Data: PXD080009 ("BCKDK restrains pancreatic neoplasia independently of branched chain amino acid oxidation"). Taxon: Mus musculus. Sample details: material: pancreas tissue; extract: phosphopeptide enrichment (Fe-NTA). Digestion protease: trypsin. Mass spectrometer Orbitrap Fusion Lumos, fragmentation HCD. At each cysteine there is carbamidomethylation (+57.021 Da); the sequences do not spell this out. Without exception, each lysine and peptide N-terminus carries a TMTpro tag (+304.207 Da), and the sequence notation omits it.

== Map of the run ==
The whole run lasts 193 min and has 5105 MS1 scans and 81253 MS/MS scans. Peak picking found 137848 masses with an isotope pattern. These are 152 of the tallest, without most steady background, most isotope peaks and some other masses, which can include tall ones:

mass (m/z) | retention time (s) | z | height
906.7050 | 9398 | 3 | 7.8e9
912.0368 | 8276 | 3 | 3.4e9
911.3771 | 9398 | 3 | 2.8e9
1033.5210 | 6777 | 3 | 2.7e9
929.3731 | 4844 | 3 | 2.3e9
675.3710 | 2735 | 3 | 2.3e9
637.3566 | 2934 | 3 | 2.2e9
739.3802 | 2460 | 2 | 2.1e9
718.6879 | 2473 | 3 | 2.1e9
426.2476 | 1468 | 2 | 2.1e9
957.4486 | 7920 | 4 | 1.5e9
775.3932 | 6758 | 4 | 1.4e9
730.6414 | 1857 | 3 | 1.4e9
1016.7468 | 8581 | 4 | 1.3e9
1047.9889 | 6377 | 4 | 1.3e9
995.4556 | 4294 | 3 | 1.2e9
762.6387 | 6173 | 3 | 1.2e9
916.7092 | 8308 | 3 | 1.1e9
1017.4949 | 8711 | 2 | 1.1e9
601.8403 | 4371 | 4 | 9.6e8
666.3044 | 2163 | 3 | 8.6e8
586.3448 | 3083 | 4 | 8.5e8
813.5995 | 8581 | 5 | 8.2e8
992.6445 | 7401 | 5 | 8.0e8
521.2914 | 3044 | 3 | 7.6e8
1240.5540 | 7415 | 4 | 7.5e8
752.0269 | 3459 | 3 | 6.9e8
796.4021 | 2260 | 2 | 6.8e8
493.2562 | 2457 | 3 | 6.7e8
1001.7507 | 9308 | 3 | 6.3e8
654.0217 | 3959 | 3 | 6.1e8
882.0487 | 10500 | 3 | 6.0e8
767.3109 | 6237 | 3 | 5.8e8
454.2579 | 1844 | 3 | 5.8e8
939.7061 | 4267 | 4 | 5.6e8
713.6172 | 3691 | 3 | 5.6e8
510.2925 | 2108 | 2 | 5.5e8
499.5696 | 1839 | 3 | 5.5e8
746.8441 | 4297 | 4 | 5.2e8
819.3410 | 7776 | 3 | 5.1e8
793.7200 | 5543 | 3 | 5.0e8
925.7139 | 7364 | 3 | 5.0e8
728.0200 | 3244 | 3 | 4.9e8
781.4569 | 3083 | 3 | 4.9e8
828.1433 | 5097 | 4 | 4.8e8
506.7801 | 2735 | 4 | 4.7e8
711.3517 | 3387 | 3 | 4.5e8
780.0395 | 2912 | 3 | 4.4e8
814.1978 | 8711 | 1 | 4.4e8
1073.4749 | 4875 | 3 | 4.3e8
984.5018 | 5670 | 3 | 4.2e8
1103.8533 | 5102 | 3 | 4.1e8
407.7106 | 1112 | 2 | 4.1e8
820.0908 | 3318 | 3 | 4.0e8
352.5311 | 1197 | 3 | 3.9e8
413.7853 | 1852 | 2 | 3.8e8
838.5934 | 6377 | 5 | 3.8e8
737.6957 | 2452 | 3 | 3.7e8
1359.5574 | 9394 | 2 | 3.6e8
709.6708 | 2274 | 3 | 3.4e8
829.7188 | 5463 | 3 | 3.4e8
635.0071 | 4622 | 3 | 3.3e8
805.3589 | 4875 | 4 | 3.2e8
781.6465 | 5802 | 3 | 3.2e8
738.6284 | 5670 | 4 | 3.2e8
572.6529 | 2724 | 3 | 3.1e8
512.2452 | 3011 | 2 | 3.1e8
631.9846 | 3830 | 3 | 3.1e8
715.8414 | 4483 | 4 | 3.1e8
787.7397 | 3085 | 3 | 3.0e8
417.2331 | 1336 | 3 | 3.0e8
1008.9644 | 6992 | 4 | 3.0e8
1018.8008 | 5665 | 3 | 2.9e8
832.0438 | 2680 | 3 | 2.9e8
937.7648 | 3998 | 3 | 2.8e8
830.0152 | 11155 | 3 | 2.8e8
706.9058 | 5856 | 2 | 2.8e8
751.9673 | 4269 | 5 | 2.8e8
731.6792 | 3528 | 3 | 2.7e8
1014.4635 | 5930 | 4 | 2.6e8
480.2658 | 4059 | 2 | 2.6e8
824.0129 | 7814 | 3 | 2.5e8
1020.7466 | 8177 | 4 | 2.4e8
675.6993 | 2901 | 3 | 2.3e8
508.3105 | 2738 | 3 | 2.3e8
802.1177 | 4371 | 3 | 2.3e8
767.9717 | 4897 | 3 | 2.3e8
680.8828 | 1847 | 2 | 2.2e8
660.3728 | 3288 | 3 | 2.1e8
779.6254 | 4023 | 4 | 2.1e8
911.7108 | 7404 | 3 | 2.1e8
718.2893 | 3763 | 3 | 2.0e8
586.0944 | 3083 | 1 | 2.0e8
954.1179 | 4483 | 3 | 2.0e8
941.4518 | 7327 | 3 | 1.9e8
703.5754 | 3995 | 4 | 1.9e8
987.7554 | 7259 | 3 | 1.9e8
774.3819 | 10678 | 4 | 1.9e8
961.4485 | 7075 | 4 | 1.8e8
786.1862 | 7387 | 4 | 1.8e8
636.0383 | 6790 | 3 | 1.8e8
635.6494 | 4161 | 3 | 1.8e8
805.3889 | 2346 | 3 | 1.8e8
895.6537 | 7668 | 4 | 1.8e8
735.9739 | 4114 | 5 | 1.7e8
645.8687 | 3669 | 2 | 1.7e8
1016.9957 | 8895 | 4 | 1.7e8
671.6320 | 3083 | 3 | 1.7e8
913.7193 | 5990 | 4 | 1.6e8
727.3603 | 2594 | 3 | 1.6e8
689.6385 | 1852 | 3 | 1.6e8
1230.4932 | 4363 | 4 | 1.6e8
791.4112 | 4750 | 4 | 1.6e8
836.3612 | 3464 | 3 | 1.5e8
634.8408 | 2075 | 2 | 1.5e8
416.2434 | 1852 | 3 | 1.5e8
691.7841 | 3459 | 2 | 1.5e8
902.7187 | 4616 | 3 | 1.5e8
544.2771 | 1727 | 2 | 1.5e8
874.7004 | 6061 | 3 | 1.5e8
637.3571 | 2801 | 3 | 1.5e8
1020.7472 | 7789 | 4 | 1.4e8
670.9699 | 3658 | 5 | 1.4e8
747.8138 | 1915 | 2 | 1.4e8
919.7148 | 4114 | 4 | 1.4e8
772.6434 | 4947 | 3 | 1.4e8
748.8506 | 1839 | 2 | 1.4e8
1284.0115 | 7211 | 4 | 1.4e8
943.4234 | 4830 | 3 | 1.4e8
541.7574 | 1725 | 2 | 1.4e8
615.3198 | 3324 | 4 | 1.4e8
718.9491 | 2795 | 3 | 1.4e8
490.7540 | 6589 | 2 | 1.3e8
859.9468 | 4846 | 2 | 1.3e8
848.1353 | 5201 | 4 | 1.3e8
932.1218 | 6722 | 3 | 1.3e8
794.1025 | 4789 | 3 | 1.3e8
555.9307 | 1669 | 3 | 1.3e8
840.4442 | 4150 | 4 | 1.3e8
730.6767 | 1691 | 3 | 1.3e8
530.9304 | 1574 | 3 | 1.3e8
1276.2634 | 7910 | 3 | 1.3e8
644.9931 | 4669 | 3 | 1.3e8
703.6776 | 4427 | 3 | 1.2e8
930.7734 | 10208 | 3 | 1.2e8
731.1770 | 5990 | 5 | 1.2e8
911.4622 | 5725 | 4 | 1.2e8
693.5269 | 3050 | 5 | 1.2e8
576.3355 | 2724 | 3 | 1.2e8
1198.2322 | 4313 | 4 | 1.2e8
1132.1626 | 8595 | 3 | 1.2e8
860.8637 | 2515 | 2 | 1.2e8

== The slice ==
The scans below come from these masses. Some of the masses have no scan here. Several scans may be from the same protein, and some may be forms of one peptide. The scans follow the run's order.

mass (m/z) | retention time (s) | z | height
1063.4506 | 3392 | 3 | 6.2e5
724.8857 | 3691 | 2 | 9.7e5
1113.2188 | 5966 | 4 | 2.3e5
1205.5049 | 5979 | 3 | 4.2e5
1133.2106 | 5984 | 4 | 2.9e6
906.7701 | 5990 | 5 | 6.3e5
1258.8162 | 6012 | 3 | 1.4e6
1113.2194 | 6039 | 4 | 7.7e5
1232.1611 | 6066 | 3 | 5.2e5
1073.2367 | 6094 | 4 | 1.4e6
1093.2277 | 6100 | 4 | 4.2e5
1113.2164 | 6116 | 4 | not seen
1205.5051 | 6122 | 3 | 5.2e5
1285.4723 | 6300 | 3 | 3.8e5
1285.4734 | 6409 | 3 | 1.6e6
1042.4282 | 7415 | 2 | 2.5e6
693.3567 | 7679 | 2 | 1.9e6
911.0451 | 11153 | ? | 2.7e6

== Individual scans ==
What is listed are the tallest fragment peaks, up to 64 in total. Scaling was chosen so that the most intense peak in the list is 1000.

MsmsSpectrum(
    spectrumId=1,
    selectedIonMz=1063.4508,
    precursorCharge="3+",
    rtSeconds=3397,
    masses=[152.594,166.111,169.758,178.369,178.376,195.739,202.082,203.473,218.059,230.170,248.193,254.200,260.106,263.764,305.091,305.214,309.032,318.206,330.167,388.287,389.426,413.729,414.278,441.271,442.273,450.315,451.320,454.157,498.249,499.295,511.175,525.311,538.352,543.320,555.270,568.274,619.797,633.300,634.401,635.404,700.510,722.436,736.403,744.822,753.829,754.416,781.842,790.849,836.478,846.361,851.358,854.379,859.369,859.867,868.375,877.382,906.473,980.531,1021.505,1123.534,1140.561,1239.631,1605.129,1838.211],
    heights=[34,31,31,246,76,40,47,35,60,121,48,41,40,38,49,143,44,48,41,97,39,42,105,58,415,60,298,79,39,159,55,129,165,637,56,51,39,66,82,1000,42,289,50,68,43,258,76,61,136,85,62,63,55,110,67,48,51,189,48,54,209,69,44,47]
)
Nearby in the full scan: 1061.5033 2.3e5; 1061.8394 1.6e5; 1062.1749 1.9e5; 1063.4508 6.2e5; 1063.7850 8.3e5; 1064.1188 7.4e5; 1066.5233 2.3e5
Peak annotations: 451.320 y(1) | 538.352 y(2) | 635.404 y(3) | 318.206 y(3)++ | 722.436 y(4) | 836.478 y(5) | 980.531 y(7) | 1140.561 y(8) | 1239.631 y(9) | 442.273 b(1) | 543.320 b(2) | 754.416 b(4) | 1123.534 y(8)-NH3 | 525.311 b(2)-H2O | 736.403 b(4)-H2O | 414.278 a(1) | 202.082 int(SN) | 218.059 int(CG) | 260.106 int(VC) | 305.091 int(CGS) | 330.167 int(TEV) | 305.214 whole tag
Putative peptide: HTPNTS[Phospho]DNEGS[Phospho]DTEVCGSNSPSK
Posterior probability: 0.40
Alternatives: HTPNT[Phospho]S[Phospho]DNEGSDTEVCGSNSPSK, probability 0.15; HTPNTS[Phospho]DNEGSDT[Phospho]EVCGSNSPSK, probability 0.15; HTPNT[Phospho]SDNEGS[Phospho]DTEVCGSNSPSK, probability 0.10

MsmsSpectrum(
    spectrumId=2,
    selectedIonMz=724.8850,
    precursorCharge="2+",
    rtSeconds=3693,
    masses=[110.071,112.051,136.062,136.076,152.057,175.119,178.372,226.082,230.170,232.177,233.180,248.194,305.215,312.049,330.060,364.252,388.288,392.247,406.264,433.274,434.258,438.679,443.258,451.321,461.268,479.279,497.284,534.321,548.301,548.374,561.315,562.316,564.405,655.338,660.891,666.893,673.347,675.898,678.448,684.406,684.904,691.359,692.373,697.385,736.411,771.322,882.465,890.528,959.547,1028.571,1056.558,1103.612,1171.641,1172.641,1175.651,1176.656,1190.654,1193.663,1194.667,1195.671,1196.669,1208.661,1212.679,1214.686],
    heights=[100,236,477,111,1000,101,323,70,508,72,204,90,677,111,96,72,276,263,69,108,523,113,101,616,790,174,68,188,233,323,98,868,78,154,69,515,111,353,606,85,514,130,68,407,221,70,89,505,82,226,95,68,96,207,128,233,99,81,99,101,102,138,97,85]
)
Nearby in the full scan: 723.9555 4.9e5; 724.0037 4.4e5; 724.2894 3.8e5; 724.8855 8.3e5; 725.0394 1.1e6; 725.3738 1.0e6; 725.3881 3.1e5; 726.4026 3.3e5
Peak annotations: 451.321 y(1) | 564.405 y(2) | 678.448 y(4) | 890.528 y(6) | 392.247 b(1) | 771.322 b(4) | 959.547 y(7)-H3PO4 | 461.268 b(2)-H3PO4 | 673.347 b(4)-H3PO4 | 364.252 a(1) | 675.898 p-H3PO4++ | 305.215 whole tag
Putative peptide: SS[Phospho]PDGGLK
Posterior probability: 0.99

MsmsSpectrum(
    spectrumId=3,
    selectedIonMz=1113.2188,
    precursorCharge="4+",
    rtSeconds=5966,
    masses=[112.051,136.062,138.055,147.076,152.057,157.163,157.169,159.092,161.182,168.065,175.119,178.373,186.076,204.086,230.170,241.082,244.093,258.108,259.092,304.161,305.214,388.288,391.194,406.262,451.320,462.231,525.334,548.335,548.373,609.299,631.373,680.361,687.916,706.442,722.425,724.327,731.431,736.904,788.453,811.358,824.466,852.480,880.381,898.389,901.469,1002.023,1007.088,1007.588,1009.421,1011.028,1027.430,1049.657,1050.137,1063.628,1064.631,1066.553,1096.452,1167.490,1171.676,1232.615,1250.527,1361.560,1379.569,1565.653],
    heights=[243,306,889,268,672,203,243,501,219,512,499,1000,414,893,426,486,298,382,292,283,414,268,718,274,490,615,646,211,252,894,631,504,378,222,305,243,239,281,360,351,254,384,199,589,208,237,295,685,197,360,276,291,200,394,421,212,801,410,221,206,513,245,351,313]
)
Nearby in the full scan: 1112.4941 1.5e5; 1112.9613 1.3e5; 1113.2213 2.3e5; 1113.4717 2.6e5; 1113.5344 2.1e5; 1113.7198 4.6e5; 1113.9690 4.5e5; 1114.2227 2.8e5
Peak annotations: 175.119 y(1) | 304.161 y(2) | 391.194 y(3) | 462.231 y(4) | 609.299 y(5) | 724.327 y(6) | 811.358 y(7) | 898.389 y(8) | 1027.430 y(9) | 406.262 b(1) | 548.335 b(3) | 680.361 b(7)++ | 736.904 b(8)++ | 901.469 b(11)++ | 880.381 y(8)-H2O | 1009.421 y(9)-H2O | 1096.452 y(10)-H3PO4 | 1167.490 y(11)-H3PO4 | 1049.657 b(5)-H3PO4 | 525.334 b(5)-H3PO4++ | 631.373 b(7)-H3PO4++ | 687.916 b(8)-H3PO4++ | 731.431 b(9)-H3PO4++ | 788.453 b(10)-H3PO4++ | 852.480 b(11)-H3PO4++ | 241.082 int(EE-H2O) | 244.093 int(DQ) | 259.092 int(EE) | 159.092 imm(W) | 305.214 whole tag
Putative peptide: TAAKS[Phospho]PDLSNQNSDQANEEWET[Phospho]AS[Phospho]ESSDFASER
Posterior probability: 0.50
Alternatives: TAAKS[Phospho]PDLSNQNS[Phospho]DQANEEWETAS[Phospho]ESSDFASER, probability 0.40

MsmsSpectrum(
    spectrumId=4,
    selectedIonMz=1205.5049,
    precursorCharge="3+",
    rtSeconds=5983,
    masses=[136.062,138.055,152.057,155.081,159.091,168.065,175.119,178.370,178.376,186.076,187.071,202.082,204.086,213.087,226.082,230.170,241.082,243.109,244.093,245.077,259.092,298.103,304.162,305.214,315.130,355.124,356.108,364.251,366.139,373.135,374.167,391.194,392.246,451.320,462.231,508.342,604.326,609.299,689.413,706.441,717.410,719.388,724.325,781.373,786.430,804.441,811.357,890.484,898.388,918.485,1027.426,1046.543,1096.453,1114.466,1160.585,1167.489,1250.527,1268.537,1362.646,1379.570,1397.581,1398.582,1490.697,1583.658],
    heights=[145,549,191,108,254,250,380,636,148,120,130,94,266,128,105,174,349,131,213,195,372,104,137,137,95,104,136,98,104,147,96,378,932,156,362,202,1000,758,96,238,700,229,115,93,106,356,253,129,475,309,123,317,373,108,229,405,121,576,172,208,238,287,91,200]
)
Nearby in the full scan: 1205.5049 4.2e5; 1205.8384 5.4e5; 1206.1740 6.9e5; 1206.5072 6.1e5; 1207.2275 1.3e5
Peak annotations: 175.119 y(1) | 304.162 y(2) | 391.194 y(3) | 462.231 y(4) | 609.299 y(5) | 724.325 y(6) | 811.357 y(7) | 898.388 y(8) | 1027.426 y(9) | 392.246 b(1) | 604.326 b(3) | 717.410 b(4) | 804.441 b(5) | 918.485 b(6) | 1046.543 b(7) | 1160.585 b(8) | 1362.646 b(10) | 1490.697 b(11) | 374.167 y(3)-NH3 | 1096.453 y(10)-H3PO4 | 1167.489 y(11)-H3PO4 | 1268.537 y(12)-H3PO4 | 1397.581 y(13)-H3PO4 | 1583.658 y(14)-H3PO4 | 786.430 b(5)-H2O | 364.251 a(1) | 689.413 a(4) | 890.484 a(6) | 202.082 int(SN) | 213.087 int(PD) | 241.082 int(EE-H2O) | 243.109 int(NQ) | 244.093 int(DQ) | 259.092 int(EE) | 315.130 int(DQA) | 355.124 int(NEE-H2O) | 373.135 int(NEE) | 159.091 imm(W) | 305.214 whole tag | 1398.582 y(13)-H3PO4 isotope
Putative peptide: SPDLSNQNSDQANEEWETAS[Phospho]ESSDFASER
Posterior probability: 0.98

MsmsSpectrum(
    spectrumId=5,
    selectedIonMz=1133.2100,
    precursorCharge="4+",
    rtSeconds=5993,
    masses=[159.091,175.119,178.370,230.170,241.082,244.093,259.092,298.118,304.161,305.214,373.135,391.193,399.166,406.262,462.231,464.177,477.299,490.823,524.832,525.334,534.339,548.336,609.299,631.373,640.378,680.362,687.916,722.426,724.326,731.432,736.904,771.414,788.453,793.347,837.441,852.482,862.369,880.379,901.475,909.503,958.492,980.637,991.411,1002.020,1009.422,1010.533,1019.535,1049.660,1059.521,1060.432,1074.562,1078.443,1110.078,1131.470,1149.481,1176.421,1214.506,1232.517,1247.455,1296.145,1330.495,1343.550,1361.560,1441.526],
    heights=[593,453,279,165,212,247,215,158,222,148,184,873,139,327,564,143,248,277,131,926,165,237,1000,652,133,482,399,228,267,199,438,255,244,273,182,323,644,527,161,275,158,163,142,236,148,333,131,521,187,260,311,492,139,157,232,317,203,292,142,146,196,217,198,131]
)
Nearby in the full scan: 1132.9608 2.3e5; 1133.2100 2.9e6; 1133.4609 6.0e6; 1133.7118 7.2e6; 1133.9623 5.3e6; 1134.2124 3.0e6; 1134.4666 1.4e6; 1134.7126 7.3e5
Compared with scan 4, this peptide measures about 915.32 Da heavier. The peaks in common include that scan's y(1), y(2), y(3), y(4), y(5) and y(6).
Peak annotations: 175.119 y(1) | 304.161 y(2) | 391.193 y(3) | 462.231 y(4) | 609.299 y(5) | 724.326 y(6) | 406.262 b(1) | 477.299 b(2) | 548.336 b(3) | 980.637 b(4) | 490.823 b(4)++ | 680.362 b(7)++ | 736.904 b(8)++ | 837.441 b(10)++ | 901.475 b(11)++ | 958.492 b(12)++ | 1059.521 b(14)++ | 793.347 y(7)-H3PO4 | 880.379 y(8)-H3PO4 | 1009.422 y(9)-H3PO4 | 1176.421 y(10)-H3PO4 | 1247.455 y(11)-H3PO4 | 1049.660 b(5)-H3PO4 | 525.334 b(5)-H3PO4++ | 631.373 b(7)-H3PO4++ | 687.916 b(8)-H3PO4++ | 731.432 b(9)-H3PO4++ | 771.414 b(9)-H2O++ | 788.453 b(10)-H3PO4++ | 852.482 b(11)-H3PO4++ | 909.503 b(12)-H3PO4++ | 1010.533 b(14)-H3PO4++ | 1074.562 b(15)-H3PO4++ | 1110.078 b(16)-H3PO4++ | 1296.145 b(19)-H3PO4++ | 241.082 int(EE-H2O) | 244.093 int(DQ) | 259.092 int(EE) | 373.135 int(NEE) | 159.091 imm(W) | 305.214 whole tag
Putative peptide: TAAKS[Phospho]PDLSNQNSDQANEEWET[Phospho]AS[Phospho]ESS[Phospho]DFASER
Posterior probability: 0.90
Alternatives: TAAKS[Phospho]PDLSNQNSDQANEEWET[Phospho]AS[Phospho]ES[Phospho]SDFASER, probability 0.05

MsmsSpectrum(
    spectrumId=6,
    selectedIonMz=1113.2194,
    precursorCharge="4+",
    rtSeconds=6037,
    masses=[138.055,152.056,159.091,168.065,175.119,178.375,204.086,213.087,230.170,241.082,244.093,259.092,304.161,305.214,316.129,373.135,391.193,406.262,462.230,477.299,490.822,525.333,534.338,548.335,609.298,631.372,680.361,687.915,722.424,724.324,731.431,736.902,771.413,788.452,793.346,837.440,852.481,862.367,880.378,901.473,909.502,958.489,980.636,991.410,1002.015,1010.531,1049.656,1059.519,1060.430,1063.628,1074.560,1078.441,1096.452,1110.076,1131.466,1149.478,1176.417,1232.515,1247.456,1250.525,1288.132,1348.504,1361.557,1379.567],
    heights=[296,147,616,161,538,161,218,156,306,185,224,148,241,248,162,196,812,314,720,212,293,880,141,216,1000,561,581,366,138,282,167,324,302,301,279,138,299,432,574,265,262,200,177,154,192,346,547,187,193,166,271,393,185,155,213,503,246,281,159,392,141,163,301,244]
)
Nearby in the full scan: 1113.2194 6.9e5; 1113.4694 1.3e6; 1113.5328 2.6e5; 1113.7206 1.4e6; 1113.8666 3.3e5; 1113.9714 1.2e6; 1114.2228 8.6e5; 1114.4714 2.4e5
Compared with scan 5, the neutral mass is about 79.96 Da lighter. Recurring here: that scan's b(12)++, b(14)++, y(1), y(2), y(3), y(4), y(5) and y(6).
Peak annotations: 175.119 y(1) | 304.161 y(2) | 391.193 y(3) | 462.230 y(4) | 609.298 y(5) | 724.324 y(6) | 406.262 b(1) | 477.299 b(2) | 548.335 b(3) | 980.636 b(4) | 490.822 b(4)++ | 680.361 b(7)++ | 736.902 b(8)++ | 837.440 b(10)++ | 901.473 b(11)++ | 958.489 b(12)++ | 1002.015 b(13)++ | 1059.519 b(14)++ | 793.346 y(7)-H3PO4 | 880.378 y(8)-H3PO4 | 1176.417 y(10)-H3PO4 | 1247.456 y(11)-H3PO4 | 1348.504 y(12)-H3PO4 | 1049.656 b(5)-H3PO4 | 525.333 b(5)-H3PO4++ | 631.372 b(7)-H3PO4++ | 687.915 b(8)-H3PO4++ | 731.431 b(9)-H3PO4++ | 771.413 b(9)-H2O++ | 788.452 b(10)-H3PO4++ | 852.481 b(11)-H3PO4++ | 909.502 b(12)-H3PO4++ | 1010.531 b(14)-H3PO4++ | 1074.560 b(15)-H3PO4++ | 1110.076 b(16)-H3PO4++ | 213.087 int(PD) | 241.082 int(EE-H2O) | 244.093 int(DQ) | 259.092 int(EE) | 316.129 int(EW) | 373.135 int(NEE) | 159.091 imm(W) | 305.214 whole tag
Putative peptide: TAAKS[Phospho]PDLSNQNSDQANEEWETAS[Phospho]ESS[Phospho]DFASER
Posterior probability: 0.75
Alternatives: TAAKS[Phospho]PDLSNQNSDQANEEWET[Phospho]ASESS[Phospho]DFASER, probability 0.10; TAAKS[Phospho]PDLSNQNSDQANEEWETAS[Phospho]ES[Phospho]SDFASER, probability 0.10

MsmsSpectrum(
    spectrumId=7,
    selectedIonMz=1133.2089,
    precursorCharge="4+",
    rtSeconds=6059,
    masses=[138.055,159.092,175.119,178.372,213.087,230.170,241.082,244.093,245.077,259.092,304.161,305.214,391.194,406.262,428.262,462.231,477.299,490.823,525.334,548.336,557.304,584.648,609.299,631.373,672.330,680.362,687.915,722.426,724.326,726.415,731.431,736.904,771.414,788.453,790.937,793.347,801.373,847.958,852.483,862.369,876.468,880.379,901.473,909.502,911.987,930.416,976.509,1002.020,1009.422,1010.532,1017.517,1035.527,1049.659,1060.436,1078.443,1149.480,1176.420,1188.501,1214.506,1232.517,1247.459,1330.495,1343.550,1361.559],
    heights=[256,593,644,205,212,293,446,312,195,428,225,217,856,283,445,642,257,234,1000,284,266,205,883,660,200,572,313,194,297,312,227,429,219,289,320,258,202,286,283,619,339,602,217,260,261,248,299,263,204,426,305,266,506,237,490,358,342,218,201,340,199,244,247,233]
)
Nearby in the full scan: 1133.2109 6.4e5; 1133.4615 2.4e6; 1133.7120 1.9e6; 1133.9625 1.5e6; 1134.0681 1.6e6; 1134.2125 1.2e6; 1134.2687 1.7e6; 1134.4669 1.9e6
Same precursor as scan 5. The peaks in common include scan 5's b(8)++, b(11)++, y(1), y(2), y(3), y(4), y(5) and y(6).
Peak annotations: 175.119 y(1) | 304.161 y(2) | 391.194 y(3) | 462.231 y(4) | 609.299 y(5) | 724.326 y(6) | 406.262 b(1) | 477.299 b(2) | 548.336 b(3) | 490.823 b(4)++ | 680.362 b(7)++ | 736.904 b(8)++ | 901.473 b(11)++ | 793.347 y(7)-H3PO4 | 880.379 y(8)-H3PO4 | 1009.422 y(9)-H3PO4 | 1176.420 y(10)-H3PO4 | 1247.459 y(11)-H3PO4 | 1049.659 b(5)-H3PO4 | 525.334 b(5)-H3PO4++ | 631.373 b(7)-H3PO4++ | 687.915 b(8)-H3PO4++ | 731.431 b(9)-H3PO4++ | 771.414 b(9)-H2O++ | 788.453 b(10)-H3PO4++ | 852.483 b(11)-H3PO4++ | 909.502 b(12)-H3PO4++ | 1010.532 b(14)-H3PO4++ | 213.087 int(PD) | 241.082 int(EE-H2O) | 244.093 int(DQ) | 259.092 int(EE) | 159.092 imm(W) | 305.214 whole tag
Putative peptide: TAAKS[Phospho]PDLSNQNSDQANEEWET[Phospho]AS[Phospho]ESS[Phospho]DFASER
Posterior probability: 0.85
Alternatives: TAAKS[Phospho]PDLSNQNSDQANEEWET[Phospho]AS[Phospho]ES[Phospho]SDFASER, probability 0.05; TAAKS[Phospho]PDLSNQNS[Phospho]DQANEEWETAS[Phospho]ESS[Phospho]DFASER, probability 0.05

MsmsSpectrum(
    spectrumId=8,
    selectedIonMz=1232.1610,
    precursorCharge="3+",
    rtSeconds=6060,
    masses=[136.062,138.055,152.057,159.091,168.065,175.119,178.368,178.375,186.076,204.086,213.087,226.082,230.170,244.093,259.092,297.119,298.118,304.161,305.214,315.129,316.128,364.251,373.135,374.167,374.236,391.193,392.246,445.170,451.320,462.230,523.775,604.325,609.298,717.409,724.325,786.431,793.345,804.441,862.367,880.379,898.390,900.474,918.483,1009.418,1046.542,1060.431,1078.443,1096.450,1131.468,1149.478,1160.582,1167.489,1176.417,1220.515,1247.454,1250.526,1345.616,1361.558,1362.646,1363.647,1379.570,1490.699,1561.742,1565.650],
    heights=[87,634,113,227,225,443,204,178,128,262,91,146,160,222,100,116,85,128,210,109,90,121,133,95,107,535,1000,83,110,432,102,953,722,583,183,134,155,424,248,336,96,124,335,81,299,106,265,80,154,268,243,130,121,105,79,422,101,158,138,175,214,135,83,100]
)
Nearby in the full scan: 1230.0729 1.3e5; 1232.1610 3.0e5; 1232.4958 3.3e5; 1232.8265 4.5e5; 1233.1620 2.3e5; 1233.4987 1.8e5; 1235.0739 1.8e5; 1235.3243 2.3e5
Relative to scan 4, the neutral mass is about 79.97 Da heavier. The peaks in common include that scan's b(10), b(11), y(1), y(2), y(3), y(4), y(5) and y(6).
Peak annotations: 175.119 y(1) | 304.161 y(2) | 391.193 y(3) | 462.230 y(4) | 609.298 y(5) | 724.325 y(6) | 392.246 b(1) | 604.325 b(3) | 717.409 b(4) | 804.441 b(5) | 918.483 b(6) | 1046.542 b(7) | 1160.582 b(8) | 1362.646 b(10) | 1490.699 b(11) | 1561.742 b(12) | 374.167 y(3)-NH3 | 793.345 y(7)-H3PO4 | 880.379 y(8)-H3PO4 | 1009.418 y(9)-H3PO4 | 1096.450 y(10)-H3PO4 | 1176.417 y(10)-H2O | 1167.489 y(11)-H3PO4 | 1247.454 y(11)-H2O | 786.431 b(5)-H2O | 900.474 b(6)-H2O | 1345.616 b(10)-NH3 | 364.251 a(1) | 213.087 int(PD) | 244.093 int(DQ) | 259.092 int(EE) | 298.118 int(EW-H2O) | 315.129 int(DQA) | 316.128 int(EW) | 373.135 int(NEE) | 445.170 int(EEW) | 159.091 imm(W) | 305.214 whole tag | 1363.647 b(10) isotope
Putative peptide: SPDLSNQNSDQANEEWET[Phospho]ASESS[Phospho]DFASER
Posterior probability: 0.60
Alternatives: SPDLSNQNSDQANEEWETAS[Phospho]ESS[Phospho]DFASER, probability 0.30

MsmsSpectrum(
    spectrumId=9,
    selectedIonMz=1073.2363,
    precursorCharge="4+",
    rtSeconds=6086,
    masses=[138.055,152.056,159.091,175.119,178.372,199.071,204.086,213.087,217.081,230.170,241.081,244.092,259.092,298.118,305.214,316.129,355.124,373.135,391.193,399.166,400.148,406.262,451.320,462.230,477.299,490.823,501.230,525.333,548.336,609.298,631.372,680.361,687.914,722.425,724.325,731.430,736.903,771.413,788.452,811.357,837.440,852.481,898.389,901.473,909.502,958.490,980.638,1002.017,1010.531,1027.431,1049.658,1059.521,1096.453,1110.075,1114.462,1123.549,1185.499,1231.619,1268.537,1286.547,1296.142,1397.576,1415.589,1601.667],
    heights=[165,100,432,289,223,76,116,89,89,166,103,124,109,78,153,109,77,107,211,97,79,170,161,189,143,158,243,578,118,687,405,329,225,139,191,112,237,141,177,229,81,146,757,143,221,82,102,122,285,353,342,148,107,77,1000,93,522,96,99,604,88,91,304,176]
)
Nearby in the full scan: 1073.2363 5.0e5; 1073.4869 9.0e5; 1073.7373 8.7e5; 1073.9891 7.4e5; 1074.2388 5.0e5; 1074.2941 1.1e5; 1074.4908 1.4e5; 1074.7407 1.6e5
Relative to scan 7, this peptide measures about 239.89 Da lighter. Shared peaks include that scan's b(7)++, b(8)++, b(11)++, y(1), y(3), y(4), y(5) and y(6).
Peak annotations: 175.119 y(1) | 391.193 y(3) | 462.230 y(4) | 609.298 y(5) | 724.325 y(6) | 811.357 y(7) | 898.389 y(8) | 1027.431 y(9) | 1114.462 y(10) | 1185.499 y(11) | 1286.547 y(12) | 1415.589 y(13) | 1601.667 y(14) | 406.262 b(1) | 477.299 b(2) | 548.336 b(3) | 980.638 b(4) | 490.823 b(4)++ | 680.361 b(7)++ | 736.903 b(8)++ | 837.440 b(10)++ | 901.473 b(11)++ | 958.490 b(12)++ | 1059.521 b(14)++ | 1123.549 b(15)++ | 1096.453 y(10)-H2O | 1268.537 y(12)-H2O | 1397.576 y(13)-H2O | 1049.658 b(5)-H3PO4 | 525.333 b(5)-H3PO4++ | 631.372 b(7)-H3PO4++ | 687.914 b(8)-H3PO4++ | 731.430 b(9)-H3PO4++ | 771.413 b(9)-H2O++ | 788.452 b(10)-H3PO4++ | 852.481 b(11)-H3PO4++ | 909.502 b(12)-H3PO4++ | 1010.531 b(14)-H3PO4++ | 1110.075 b(16)-H3PO4++ | 1231.619 b(18)-H3PO4++ | 1296.142 b(19)-H3PO4++ | 199.071 int(SE-H2O) | 213.087 int(PD) | 217.081 int(SE) | 241.081 int(EE-H2O) | 244.092 int(DQ) | 259.092 int(EE) | 298.118 int(EW-H2O) | 316.129 int(EW) | 355.124 int(NEE-H2O) | 373.135 int(NEE) | 159.091 imm(W) | 305.214 whole tag
Putative peptide: TAAKS[Phospho]PDLSNQNSDQANEEWETASESSDFASER
Posterior probability: 0.99

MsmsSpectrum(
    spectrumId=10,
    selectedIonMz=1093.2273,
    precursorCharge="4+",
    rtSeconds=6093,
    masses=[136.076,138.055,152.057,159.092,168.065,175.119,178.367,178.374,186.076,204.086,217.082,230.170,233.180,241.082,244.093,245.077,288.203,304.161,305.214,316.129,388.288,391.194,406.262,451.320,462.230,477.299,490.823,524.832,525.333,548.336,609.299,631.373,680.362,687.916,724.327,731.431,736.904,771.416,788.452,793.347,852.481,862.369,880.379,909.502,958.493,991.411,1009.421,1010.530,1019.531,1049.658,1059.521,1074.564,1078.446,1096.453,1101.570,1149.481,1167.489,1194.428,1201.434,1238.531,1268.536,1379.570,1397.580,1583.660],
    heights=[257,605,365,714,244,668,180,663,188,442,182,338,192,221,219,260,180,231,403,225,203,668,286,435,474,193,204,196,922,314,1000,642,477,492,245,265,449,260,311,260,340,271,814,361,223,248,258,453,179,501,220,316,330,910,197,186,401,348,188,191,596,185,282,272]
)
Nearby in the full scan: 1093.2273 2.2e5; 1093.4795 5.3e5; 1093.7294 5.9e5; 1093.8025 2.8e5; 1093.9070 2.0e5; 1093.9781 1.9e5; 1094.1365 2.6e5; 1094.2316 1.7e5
Compared with scan 9, the neutral mass is about 79.96 Da heavier. Recurring here: that scan's b(8)++, b(12)++, b(14)++, y(1), y(3), y(4), y(5) and y(6). Shifted by that mass: scan 9's y(10) to 1194.428.
Peak annotations: 175.119 y(1) | 304.161 y(2) | 391.194 y(3) | 462.230 y(4) | 609.299 y(5) | 724.327 y(6) | 1194.428 y(10) | 406.262 b(1) | 477.299 b(2) | 548.336 b(3) | 490.823 b(4)++ | 680.362 b(7)++ | 736.904 b(8)++ | 958.493 b(12)++ | 1059.521 b(14)++ | 793.347 y(7)-H3PO4 | 880.379 y(8)-H3PO4 | 1009.421 y(9)-H3PO4 | 1096.453 y(10)-H3PO4 | 1167.489 y(11)-H3PO4 | 1268.536 y(12)-H3PO4 | 1397.580 y(13)-H3PO4 | 1583.660 y(14)-H3PO4 | 1049.658 b(5)-H3PO4 | 525.333 b(5)-H3PO4++ | 631.373 b(7)-H3PO4++ | 687.916 b(8)-H3PO4++ | 731.431 b(9)-H3PO4++ | 771.416 b(9)-H2O++ | 788.452 b(10)-H3PO4++ | 852.481 b(11)-H3PO4++ | 909.502 b(12)-H3PO4++ | 1010.530 b(14)-H3PO4++ | 1074.564 b(15)-H3PO4++ | 217.082 int(SE) | 244.093 int(DQ) | 316.129 int(EW) | 159.092 imm(W) | 305.214 whole tag
Putative peptide: TAAKS[Phospho]PDLSNQNSDQANEEWETASESS[Phospho]DFASER
Posterior probability: 0.90
Alternatives: TAAKS[Phospho]PDLSNQNSDQANEEWETASES[Phospho]SDFASER, probability 0.05

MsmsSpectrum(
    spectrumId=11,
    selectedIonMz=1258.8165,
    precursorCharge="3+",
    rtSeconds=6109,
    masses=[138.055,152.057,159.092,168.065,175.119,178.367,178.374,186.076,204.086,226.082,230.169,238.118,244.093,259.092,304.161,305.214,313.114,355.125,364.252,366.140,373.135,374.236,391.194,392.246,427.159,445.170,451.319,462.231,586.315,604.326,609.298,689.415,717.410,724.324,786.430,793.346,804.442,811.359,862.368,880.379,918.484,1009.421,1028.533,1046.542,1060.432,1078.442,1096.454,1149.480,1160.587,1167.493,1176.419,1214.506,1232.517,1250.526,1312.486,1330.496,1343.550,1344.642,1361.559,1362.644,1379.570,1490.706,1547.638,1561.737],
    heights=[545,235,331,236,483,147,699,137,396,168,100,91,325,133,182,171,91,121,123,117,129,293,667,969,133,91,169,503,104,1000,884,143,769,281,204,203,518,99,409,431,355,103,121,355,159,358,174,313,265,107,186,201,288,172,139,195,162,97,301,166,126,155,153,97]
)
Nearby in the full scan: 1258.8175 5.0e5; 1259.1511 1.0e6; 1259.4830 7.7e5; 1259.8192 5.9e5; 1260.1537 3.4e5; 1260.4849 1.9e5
Relative to scan 4, the neutral mass is about 159.93 Da heavier. The peaks in common include scan 4's b(10), b(11), y(1), y(2), y(3), y(4), y(5) and y(6).
Peak annotations: 175.119 y(1) | 304.161 y(2) | 391.194 y(3) | 462.231 y(4) | 609.298 y(5) | 724.324 y(6) | 392.246 b(1) | 604.326 b(3) | 717.410 b(4) | 804.442 b(5) | 918.484 b(6) | 1046.542 b(7) | 1160.587 b(8) | 1362.644 b(10) | 1490.706 b(11) | 1561.737 b(12) | 793.346 y(7)-H3PO4 | 880.379 y(8)-H3PO4 | 1009.421 y(9)-H3PO4 | 1176.419 y(10)-H3PO4 | 586.315 b(3)-H2O | 786.430 b(5)-H2O | 1028.533 b(7)-H2O | 1344.642 b(10)-H2O | 364.252 a(1) | 689.415 a(4) | 244.093 int(DQ) | 259.092 int(EE) | 355.125 int(NEE-H2O) | 373.135 int(NEE) | 427.159 int(EEW-H2O) | 445.170 int(EEW) | 159.092 imm(W) | 305.214 whole tag
Putative peptide: SPDLSNQNSDQANEEWET[Phospho]AS[Phospho]ESS[Phospho]DFASER
Posterior probability: 0.65
Alternatives: SPDLSNQNSDQANEEWET[Phospho]AS[Phospho]ES[Phospho]SDFASER, probability 0.25

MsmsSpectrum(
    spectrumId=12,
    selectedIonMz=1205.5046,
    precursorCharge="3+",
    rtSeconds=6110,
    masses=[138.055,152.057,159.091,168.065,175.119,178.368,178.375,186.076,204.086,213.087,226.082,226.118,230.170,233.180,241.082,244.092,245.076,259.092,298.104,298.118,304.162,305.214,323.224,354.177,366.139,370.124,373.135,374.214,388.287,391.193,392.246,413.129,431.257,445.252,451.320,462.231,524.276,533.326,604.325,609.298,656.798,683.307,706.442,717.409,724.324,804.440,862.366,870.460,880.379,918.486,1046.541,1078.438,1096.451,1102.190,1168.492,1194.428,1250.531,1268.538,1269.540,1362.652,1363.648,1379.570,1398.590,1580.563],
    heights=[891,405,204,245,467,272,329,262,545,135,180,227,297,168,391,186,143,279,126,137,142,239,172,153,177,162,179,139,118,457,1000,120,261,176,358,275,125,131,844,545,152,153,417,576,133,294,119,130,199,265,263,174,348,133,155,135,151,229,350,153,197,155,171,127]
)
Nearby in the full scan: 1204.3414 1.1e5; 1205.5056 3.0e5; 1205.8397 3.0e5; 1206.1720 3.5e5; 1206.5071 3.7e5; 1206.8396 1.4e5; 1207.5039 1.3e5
Same precursor as scan 4, but 2 min later. A modification may sit on another residue here, which would move the fragments between the two sites. The peaks in common include scan 4's b(7), b(10), y(1), y(2), y(3), y(4), y(5) and y(6).
Peak annotations: 175.119 y(1) | 304.162 y(2) | 391.193 y(3) | 462.231 y(4) | 609.298 y(5) | 724.324 y(6) | 1194.428 y(10) | 392.246 b(1) | 604.325 b(3) | 717.409 b(4) | 804.440 b(5) | 918.486 b(6) | 1046.541 b(7) | 1362.652 b(10) | 880.379 y(8)-H3PO4 | 1096.451 y(10)-H3PO4 | 1268.538 y(12)-H3PO4 | 373.135 int(NEE) | 159.091 imm(W) | 305.214 whole tag | 1269.540 y(12)-H3PO4 isotope | 1363.648 b(10) isotope
Putative peptide: SPDLSNQNSDQANEEWETASES[Phospho]SDFASER
Posterior probability: 0.50
Alternatives: SPDLSNQNSDQANEEWETASESS[Phospho]DFASER, probability 0.45

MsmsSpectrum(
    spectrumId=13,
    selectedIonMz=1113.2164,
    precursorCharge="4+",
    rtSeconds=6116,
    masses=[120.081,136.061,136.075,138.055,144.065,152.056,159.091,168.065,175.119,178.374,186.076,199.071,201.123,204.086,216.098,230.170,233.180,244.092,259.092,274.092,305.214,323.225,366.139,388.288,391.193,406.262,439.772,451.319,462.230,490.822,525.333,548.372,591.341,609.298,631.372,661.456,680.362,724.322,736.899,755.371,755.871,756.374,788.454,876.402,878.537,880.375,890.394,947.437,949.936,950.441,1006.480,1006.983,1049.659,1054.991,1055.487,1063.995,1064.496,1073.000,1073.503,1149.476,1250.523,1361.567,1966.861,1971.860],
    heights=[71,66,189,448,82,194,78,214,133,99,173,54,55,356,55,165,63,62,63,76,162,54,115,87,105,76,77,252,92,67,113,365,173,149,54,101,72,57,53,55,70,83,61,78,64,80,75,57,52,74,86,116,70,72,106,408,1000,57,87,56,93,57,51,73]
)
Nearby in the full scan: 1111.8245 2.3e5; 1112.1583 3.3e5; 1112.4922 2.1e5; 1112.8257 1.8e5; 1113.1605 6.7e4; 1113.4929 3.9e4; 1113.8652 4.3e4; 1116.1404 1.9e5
Peak annotations: 175.119 y(1) | 391.193 y(3) | 462.230 y(4) | 609.298 y(5) | 724.322 y(6) | 406.262 b(1) | 490.822 b(4)++ | 680.362 b(7)++ | 736.899 b(8)++ | 880.375 y(8)-H3PO4 | 1049.659 b(5)-H3PO4 | 525.333 b(5)-H3PO4++ | 631.372 b(7)-H3PO4++ | 788.454 b(10)-H3PO4++ | 120.081 imm(F) | 159.091 imm(W) | 305.214 whole tag
Putative peptide: TAAKS[Phospho]PDLSNQNSDQANEEWETAS[Phospho]ES[Phospho]SDFASER
Posterior probability: 0.20
Alternatives: TAAKS[Phospho]PDLSNQNSDQANEEWETAS[Phospho]ESS[Phospho]DFASER, probability 0.15; TAAKS[Phospho]PDLSNQNS[Phospho]DQANEEWETASES[Phospho]SDFASER, probability 0.15; TAAKS[Phospho]PDLSNQNSDQANEEWET[Phospho]ASES[Phospho]SDFASER, probability 0.10

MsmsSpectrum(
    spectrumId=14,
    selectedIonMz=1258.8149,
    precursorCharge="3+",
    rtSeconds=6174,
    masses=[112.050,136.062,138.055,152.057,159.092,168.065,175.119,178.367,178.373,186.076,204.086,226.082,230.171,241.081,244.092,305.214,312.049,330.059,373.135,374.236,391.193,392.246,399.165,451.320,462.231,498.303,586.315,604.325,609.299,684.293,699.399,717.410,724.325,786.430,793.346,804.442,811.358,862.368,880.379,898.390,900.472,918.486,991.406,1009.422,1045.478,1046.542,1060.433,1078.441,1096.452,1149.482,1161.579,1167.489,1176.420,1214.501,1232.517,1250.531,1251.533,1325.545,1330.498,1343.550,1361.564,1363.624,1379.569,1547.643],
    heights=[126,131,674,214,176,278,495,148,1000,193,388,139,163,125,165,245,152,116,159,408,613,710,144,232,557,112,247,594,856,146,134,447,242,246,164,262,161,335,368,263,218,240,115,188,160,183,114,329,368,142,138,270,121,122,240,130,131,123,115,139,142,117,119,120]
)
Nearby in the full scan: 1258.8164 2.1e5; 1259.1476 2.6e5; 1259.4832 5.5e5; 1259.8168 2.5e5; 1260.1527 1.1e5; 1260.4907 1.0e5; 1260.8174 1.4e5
Peak annotations: 175.119 y(1) | 391.193 y(3) | 462.231 y(4) | 609.299 y(5) | 724.325 y(6) | 392.246 b(1) | 604.325 b(3) | 717.410 b(4) | 804.442 b(5) | 918.486 b(6) | 1046.542 b(7) | 793.346 y(7)-H3PO4 | 880.379 y(8)-H3PO4 | 1009.422 y(9)-H3PO4 | 1096.452 y(10)-H3PO4 | 1176.420 y(10)-H2O | 1167.489 y(11)-H3PO4 | 586.315 b(3)-H2O | 699.399 b(4)-H2O | 786.430 b(5)-H2O | 900.472 b(6)-H2O | 244.092 int(DQ) | 373.135 int(NEE) | 159.092 imm(W) | 305.214 whole tag
Putative peptide: SPDLSNQNS[Phospho]DQANEEWET[Phospho]ASESS[Phospho]DFASER
Posterior probability: 0.50
Alternatives: SPDLSNQNS[Phospho]DQANEEWET[Phospho]ASES[Phospho]SDFASER, probability 0.40; SPDLSNQNS[Phospho]DQANEEWET[Phospho]AS[Phospho]ESSDFASER, probability 0.05

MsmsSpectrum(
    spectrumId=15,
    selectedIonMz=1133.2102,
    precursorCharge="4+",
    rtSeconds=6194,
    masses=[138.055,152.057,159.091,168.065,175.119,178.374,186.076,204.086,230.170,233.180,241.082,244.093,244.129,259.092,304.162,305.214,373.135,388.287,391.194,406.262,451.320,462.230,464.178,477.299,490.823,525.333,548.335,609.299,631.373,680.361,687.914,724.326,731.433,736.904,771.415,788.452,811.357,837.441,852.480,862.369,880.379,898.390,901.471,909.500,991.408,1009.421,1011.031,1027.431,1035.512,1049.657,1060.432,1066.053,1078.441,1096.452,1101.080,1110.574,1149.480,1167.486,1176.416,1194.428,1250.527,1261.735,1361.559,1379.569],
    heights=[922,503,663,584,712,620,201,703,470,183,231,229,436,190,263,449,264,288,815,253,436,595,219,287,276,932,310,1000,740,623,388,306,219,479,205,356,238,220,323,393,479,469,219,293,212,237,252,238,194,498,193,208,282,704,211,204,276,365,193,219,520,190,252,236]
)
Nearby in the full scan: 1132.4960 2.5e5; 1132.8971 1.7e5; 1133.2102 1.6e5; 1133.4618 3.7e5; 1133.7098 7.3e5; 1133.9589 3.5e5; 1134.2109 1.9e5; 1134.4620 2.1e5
The same precursor as scan 5, but 3 min later. A modification may sit on another residue here, which would move the fragments between the two sites. Shared peaks include that scan's b(10)++, b(11)++, y(1), y(2), y(3), y(4), y(5) and y(6).
Peak annotations: 175.119 y(1) | 304.162 y(2) | 391.194 y(3) | 462.230 y(4) | 609.299 y(5) | 724.326 y(6) | 811.357 y(7) | 898.390 y(8) | 1027.431 y(9) | 1194.428 y(10) | 406.262 b(1) | 477.299 b(2) | 548.335 b(3) | 490.823 b(4)++ | 680.361 b(7)++ | 736.904 b(8)++ | 837.441 b(10)++ | 901.471 b(11)++ | 880.379 y(8)-H2O | 1009.421 y(9)-H2O | 1096.452 y(10)-H3PO4 | 1176.416 y(10)-H2O | 1167.486 y(11)-H3PO4 | 1049.657 b(5)-H3PO4 | 525.333 b(5)-H3PO4++ | 1261.735 b(7)-H3PO4 | 631.373 b(7)-H3PO4++ | 687.914 b(8)-H3PO4++ | 731.433 b(9)-H3PO4++ | 771.415 b(9)-H2O++ | 788.452 b(10)-H3PO4++ | 852.480 b(11)-H3PO4++ | 909.500 b(12)-H3PO4++ | 241.082 int(EE-H2O) | 244.093 int(DQ) | 259.092 int(EE) | 373.135 int(NEE) | 159.091 imm(W) | 305.214 whole tag
Putative peptide: TAAKS[Phospho]PDLSNQNS[Phospho]DQANEEWET[Phospho]AS[Phospho]ESSDFASER
Posterior probability: 0.80
Alternatives: TAAKS[Phospho]PDLSNQNS[Phospho]DQANEEWET[Phospho]ASES[Phospho]SDFASER, probability 0.15

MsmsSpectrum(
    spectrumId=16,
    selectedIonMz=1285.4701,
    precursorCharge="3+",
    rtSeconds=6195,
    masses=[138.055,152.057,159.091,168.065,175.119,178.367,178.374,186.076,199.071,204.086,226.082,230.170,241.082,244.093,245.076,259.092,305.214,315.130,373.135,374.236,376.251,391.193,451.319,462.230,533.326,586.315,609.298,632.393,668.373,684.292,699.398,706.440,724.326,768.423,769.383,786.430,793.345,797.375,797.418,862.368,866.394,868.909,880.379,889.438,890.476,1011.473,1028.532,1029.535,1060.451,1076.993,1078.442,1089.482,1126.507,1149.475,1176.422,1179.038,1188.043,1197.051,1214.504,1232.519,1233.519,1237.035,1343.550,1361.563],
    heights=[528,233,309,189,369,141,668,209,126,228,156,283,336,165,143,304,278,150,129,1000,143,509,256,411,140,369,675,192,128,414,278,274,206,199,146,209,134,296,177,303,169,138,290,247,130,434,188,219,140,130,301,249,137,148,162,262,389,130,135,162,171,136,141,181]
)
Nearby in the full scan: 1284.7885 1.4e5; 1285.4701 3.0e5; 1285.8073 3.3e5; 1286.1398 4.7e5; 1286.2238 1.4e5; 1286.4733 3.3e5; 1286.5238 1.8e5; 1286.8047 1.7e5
Relative to scan 4, the neutral mass is about 239.90 Da heavier. Shared peaks include scan 4's y(1), y(3), y(4), y(5) and y(6).
Peak annotations: 175.119 y(1) | 391.193 y(3) | 462.230 y(4) | 609.298 y(5) | 724.326 y(6) | 684.292 b(3) | 797.375 b(4) | 1126.507 b(7) | 793.345 y(7)-H3PO4 | 880.379 y(8)-H3PO4 | 1176.422 y(10)-H3PO4 | 586.315 b(3)-H3PO4 | 699.398 b(4)-H3PO4 | 786.430 b(5)-H3PO4 | 866.394 b(5)-H2O | 1028.532 b(7)-H3PO4 | 769.383 a(4) | 315.130 int(DQA) | 373.135 int(NEE) | 159.091 imm(W) | 305.214 whole tag | 1029.535 b(7)-H3PO4 isotope
Putative peptide: S[Phospho]PDLSNQNS[Phospho]DQANEEWETAS[Phospho]ESS[Phospho]DFASER
Posterior probability: 0.50
Alternatives: S[Phospho]PDLSNQNSDQANEEWET[Phospho]AS[Phospho]ESS[Phospho]DFASER, probability 0.25

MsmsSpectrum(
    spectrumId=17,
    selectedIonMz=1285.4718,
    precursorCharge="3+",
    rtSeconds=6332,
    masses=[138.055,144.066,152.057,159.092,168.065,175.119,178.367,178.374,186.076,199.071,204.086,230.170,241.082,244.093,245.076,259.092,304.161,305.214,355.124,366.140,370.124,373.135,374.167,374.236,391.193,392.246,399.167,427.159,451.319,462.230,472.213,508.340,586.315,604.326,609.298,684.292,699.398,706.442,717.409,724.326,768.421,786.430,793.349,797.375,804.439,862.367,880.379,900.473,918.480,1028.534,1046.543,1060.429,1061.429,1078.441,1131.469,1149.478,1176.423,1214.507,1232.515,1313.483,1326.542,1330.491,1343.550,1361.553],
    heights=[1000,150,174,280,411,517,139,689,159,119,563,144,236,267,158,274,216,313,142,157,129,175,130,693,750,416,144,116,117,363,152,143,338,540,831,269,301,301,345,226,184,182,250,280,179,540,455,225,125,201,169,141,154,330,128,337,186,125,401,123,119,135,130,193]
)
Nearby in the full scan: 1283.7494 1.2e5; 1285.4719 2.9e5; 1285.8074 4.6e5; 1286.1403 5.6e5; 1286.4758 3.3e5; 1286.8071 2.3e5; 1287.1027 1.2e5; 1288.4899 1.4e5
Relative to scan 4, this peptide measures about 239.90 Da heavier. Shared peaks include scan 4's b(6), b(7), y(1), y(2), y(3), y(4), y(5) and y(6).
Peak annotations: 175.119 y(1) | 304.161 y(2) | 391.193 y(3) | 462.230 y(4) | 609.298 y(5) | 724.326 y(6) | 392.246 b(1) | 604.326 b(3) | 717.409 b(4) | 804.439 b(5) | 918.480 b(6) | 1046.543 b(7) | 374.167 y(3)-NH3 | 793.349 y(7)-H3PO4 | 880.379 y(8)-H3PO4 | 1176.423 y(10)-H3PO4 | 586.315 b(3)-H2O | 699.398 b(4)-H2O | 786.430 b(5)-H2O | 900.473 b(6)-H2O | 1028.534 b(7)-H2O | 241.082 int(EE-H2O) | 244.093 int(DQ) | 259.092 int(EE) | 355.124 int(NEE-H2O) | 373.135 int(NEE) | 159.092 imm(W) | 305.214 whole tag
Putative peptide: SPDLSNQNS[Phospho]DQANEEWET[Phospho]AS[Phospho]ESS[Phospho]DFASER
Posterior probability: 0.80
Alternatives: SPDLSNQNS[Phospho]DQANEEWET[Phospho]AS[Phospho]ES[Phospho]SDFASER, probability 0.05

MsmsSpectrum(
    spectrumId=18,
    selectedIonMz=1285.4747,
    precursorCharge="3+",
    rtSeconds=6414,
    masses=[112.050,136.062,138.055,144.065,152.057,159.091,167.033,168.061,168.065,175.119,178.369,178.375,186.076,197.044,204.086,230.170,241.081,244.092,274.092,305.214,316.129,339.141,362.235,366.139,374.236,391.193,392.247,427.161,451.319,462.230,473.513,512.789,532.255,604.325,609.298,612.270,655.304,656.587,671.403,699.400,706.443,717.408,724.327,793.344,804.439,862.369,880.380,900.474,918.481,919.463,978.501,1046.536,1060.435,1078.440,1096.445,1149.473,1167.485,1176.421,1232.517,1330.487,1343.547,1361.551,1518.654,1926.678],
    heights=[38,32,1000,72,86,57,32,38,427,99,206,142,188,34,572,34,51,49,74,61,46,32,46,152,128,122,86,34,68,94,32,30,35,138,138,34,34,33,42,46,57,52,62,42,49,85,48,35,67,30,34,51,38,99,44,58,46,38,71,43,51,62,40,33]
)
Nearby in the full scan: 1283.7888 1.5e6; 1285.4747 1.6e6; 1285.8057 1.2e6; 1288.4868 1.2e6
Compared with scan 4, this peptide measures about 239.91 Da heavier. Shared peaks include that scan's b(5), b(6), b(7), y(1), y(3), y(4), y(5) and y(6).
Peak annotations: 175.119 y(1) | 391.193 y(3) | 462.230 y(4) | 609.298 y(5) | 724.327 y(6) | 392.247 b(1) | 604.325 b(3) | 717.408 b(4) | 804.439 b(5) | 918.481 b(6) | 1046.536 b(7) | 793.344 y(7)-H3PO4 | 880.380 y(8)-H3PO4 | 1176.421 y(10)-H3PO4 | 699.400 b(4)-H2O | 900.474 b(6)-H2O | 655.304 int(PDLSNQ) | 159.091 imm(W) | 305.214 whole tag
Putative peptide: SPDLSNQNS[Phospho]DQANEEWET[Phospho]AS[Phospho]ESS[Phospho]DFASER
Posterior probability: 0.85
Alternatives: SPDLSNQNS[Phospho]DQANEEWET[Phospho]AS[Phospho]ES[Phospho]SDFASER, probability 0.10

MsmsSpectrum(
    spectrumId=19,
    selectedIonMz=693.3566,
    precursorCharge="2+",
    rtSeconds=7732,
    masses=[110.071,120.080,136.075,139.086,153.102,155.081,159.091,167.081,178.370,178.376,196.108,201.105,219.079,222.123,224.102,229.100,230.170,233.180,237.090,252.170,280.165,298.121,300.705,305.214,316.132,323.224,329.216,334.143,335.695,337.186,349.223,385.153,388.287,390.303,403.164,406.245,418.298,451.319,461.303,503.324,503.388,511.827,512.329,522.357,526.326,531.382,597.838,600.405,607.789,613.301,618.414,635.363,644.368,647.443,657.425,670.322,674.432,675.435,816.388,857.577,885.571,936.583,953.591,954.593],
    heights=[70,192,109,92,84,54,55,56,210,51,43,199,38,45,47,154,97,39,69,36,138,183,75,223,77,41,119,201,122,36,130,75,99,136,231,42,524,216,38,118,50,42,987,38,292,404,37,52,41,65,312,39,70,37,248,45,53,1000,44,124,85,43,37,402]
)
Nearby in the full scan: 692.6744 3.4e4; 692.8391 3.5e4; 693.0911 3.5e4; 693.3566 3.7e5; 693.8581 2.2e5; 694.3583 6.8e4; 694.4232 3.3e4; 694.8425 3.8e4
Peak annotations: 237.090 y(2) | 334.143 y(3) | 418.298 b(1) | 531.382 b(2) | 618.414 b(3) | 675.435 b(4) | 885.571 b(6) | 219.079 y(2)-H2O | 316.132 y(3)-H2O | 403.164 y(4)-H3PO4 | 613.301 y(6)-H3PO4 | 670.322 y(7)-H3PO4 | 600.405 b(3)-H2O | 657.425 b(4)-H2O | 954.593 b(7)-H3PO4 | 390.303 a(1) | 503.388 a(2) | 647.443 a(4) | 857.577 a(6) | 644.368 p-H3PO4++ | 155.081 int(GP) | 201.105 int(PM-CO) | 229.100 int(PM) | 305.214 whole tag
Putative peptide: LISGPLS[Phospho]PMS
Posterior probability: 0.99

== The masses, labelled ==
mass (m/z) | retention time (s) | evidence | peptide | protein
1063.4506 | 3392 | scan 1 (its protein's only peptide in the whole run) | HTPNTS[Phospho]DNEGS[Phospho]DTEVCGSNSPSK (site uncertain) | Pdzd8 (rests on one peptide)
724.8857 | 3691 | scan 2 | SS[Phospho]PDGGLK | Prrc2a
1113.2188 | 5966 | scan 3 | TAAKS[Phospho]PDLSNQNSDQANEEWET[Phospho]AS[Phospho]ESSDFASER (site uncertain) | Prrc2a
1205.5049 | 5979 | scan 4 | SPDLSNQNSDQANEEWETAS[Phospho]ESSDFASER | Prrc2a
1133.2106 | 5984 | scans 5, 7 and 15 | TAAKS[Phospho]PDLSNQNSDQANEEWET[Phospho]AS[Phospho]ESS[Phospho]DFASER (site uncertain) | Prrc2a
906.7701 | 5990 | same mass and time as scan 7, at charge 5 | TAAKS[Phospho]PDLSNQNSDQANEEWET[Phospho]AS[Phospho]ESS[Phospho]DFASER (site uncertain) | Prrc2a
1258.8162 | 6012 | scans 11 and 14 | SPDLSNQNSDQANEEWET[Phospho]AS[Phospho]ESS[Phospho]DFASER (site uncertain) | Prrc2a
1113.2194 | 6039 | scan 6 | TAAKS[Phospho]PDLSNQNSDQANEEWETAS[Phospho]ESS[Phospho]DFASER (site uncertain) | Prrc2a
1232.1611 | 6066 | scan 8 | SPDLSNQNSDQANEEWET[Phospho]ASESS[Phospho]DFASER (site uncertain) | Prrc2a
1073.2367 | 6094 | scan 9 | TAAKS[Phospho]PDLSNQNSDQANEEWETASESSDFASER | Prrc2a
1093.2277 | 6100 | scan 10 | TAAKS[Phospho]PDLSNQNSDQANEEWETASESS[Phospho]DFASER (site uncertain) | Prrc2a
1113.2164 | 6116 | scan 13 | TAAKS[Phospho]PDLSNQNSDQANEEWETAS[Phospho]ES[Phospho]SDFASER (only a guess) | Prrc2a, if the peptide is right
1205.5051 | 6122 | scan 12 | SPDLSNQNSDQANEEWETASES[Phospho]SDFASER (site uncertain) | Prrc2a
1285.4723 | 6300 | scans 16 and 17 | SPDLSNQNS[Phospho]DQANEEWET[Phospho]AS[Phospho]ESS[Phospho]DFASER (site uncertain) | Prrc2a
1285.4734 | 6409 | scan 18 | SPDLSNQNS[Phospho]DQANEEWET[Phospho]AS[Phospho]ESS[Phospho]DFASER (site uncertain) | Prrc2a
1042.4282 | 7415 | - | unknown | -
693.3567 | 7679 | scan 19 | LISGPLS[Phospho]PMS | Prrc2a
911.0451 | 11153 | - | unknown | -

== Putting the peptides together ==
- Scans 2, 3, 4, 5, 6, 7, 8, 9, 10, 11, 12, 14, 15, 17, 18 and 19: 4 peptides of Protein PRRC2A (Prrc2a, Q7TSC1). These scans cover residues 1211-1220, 1298-1330 and 1666-1673 of its 2158 residues. Scans 13 and 16 may belong here too.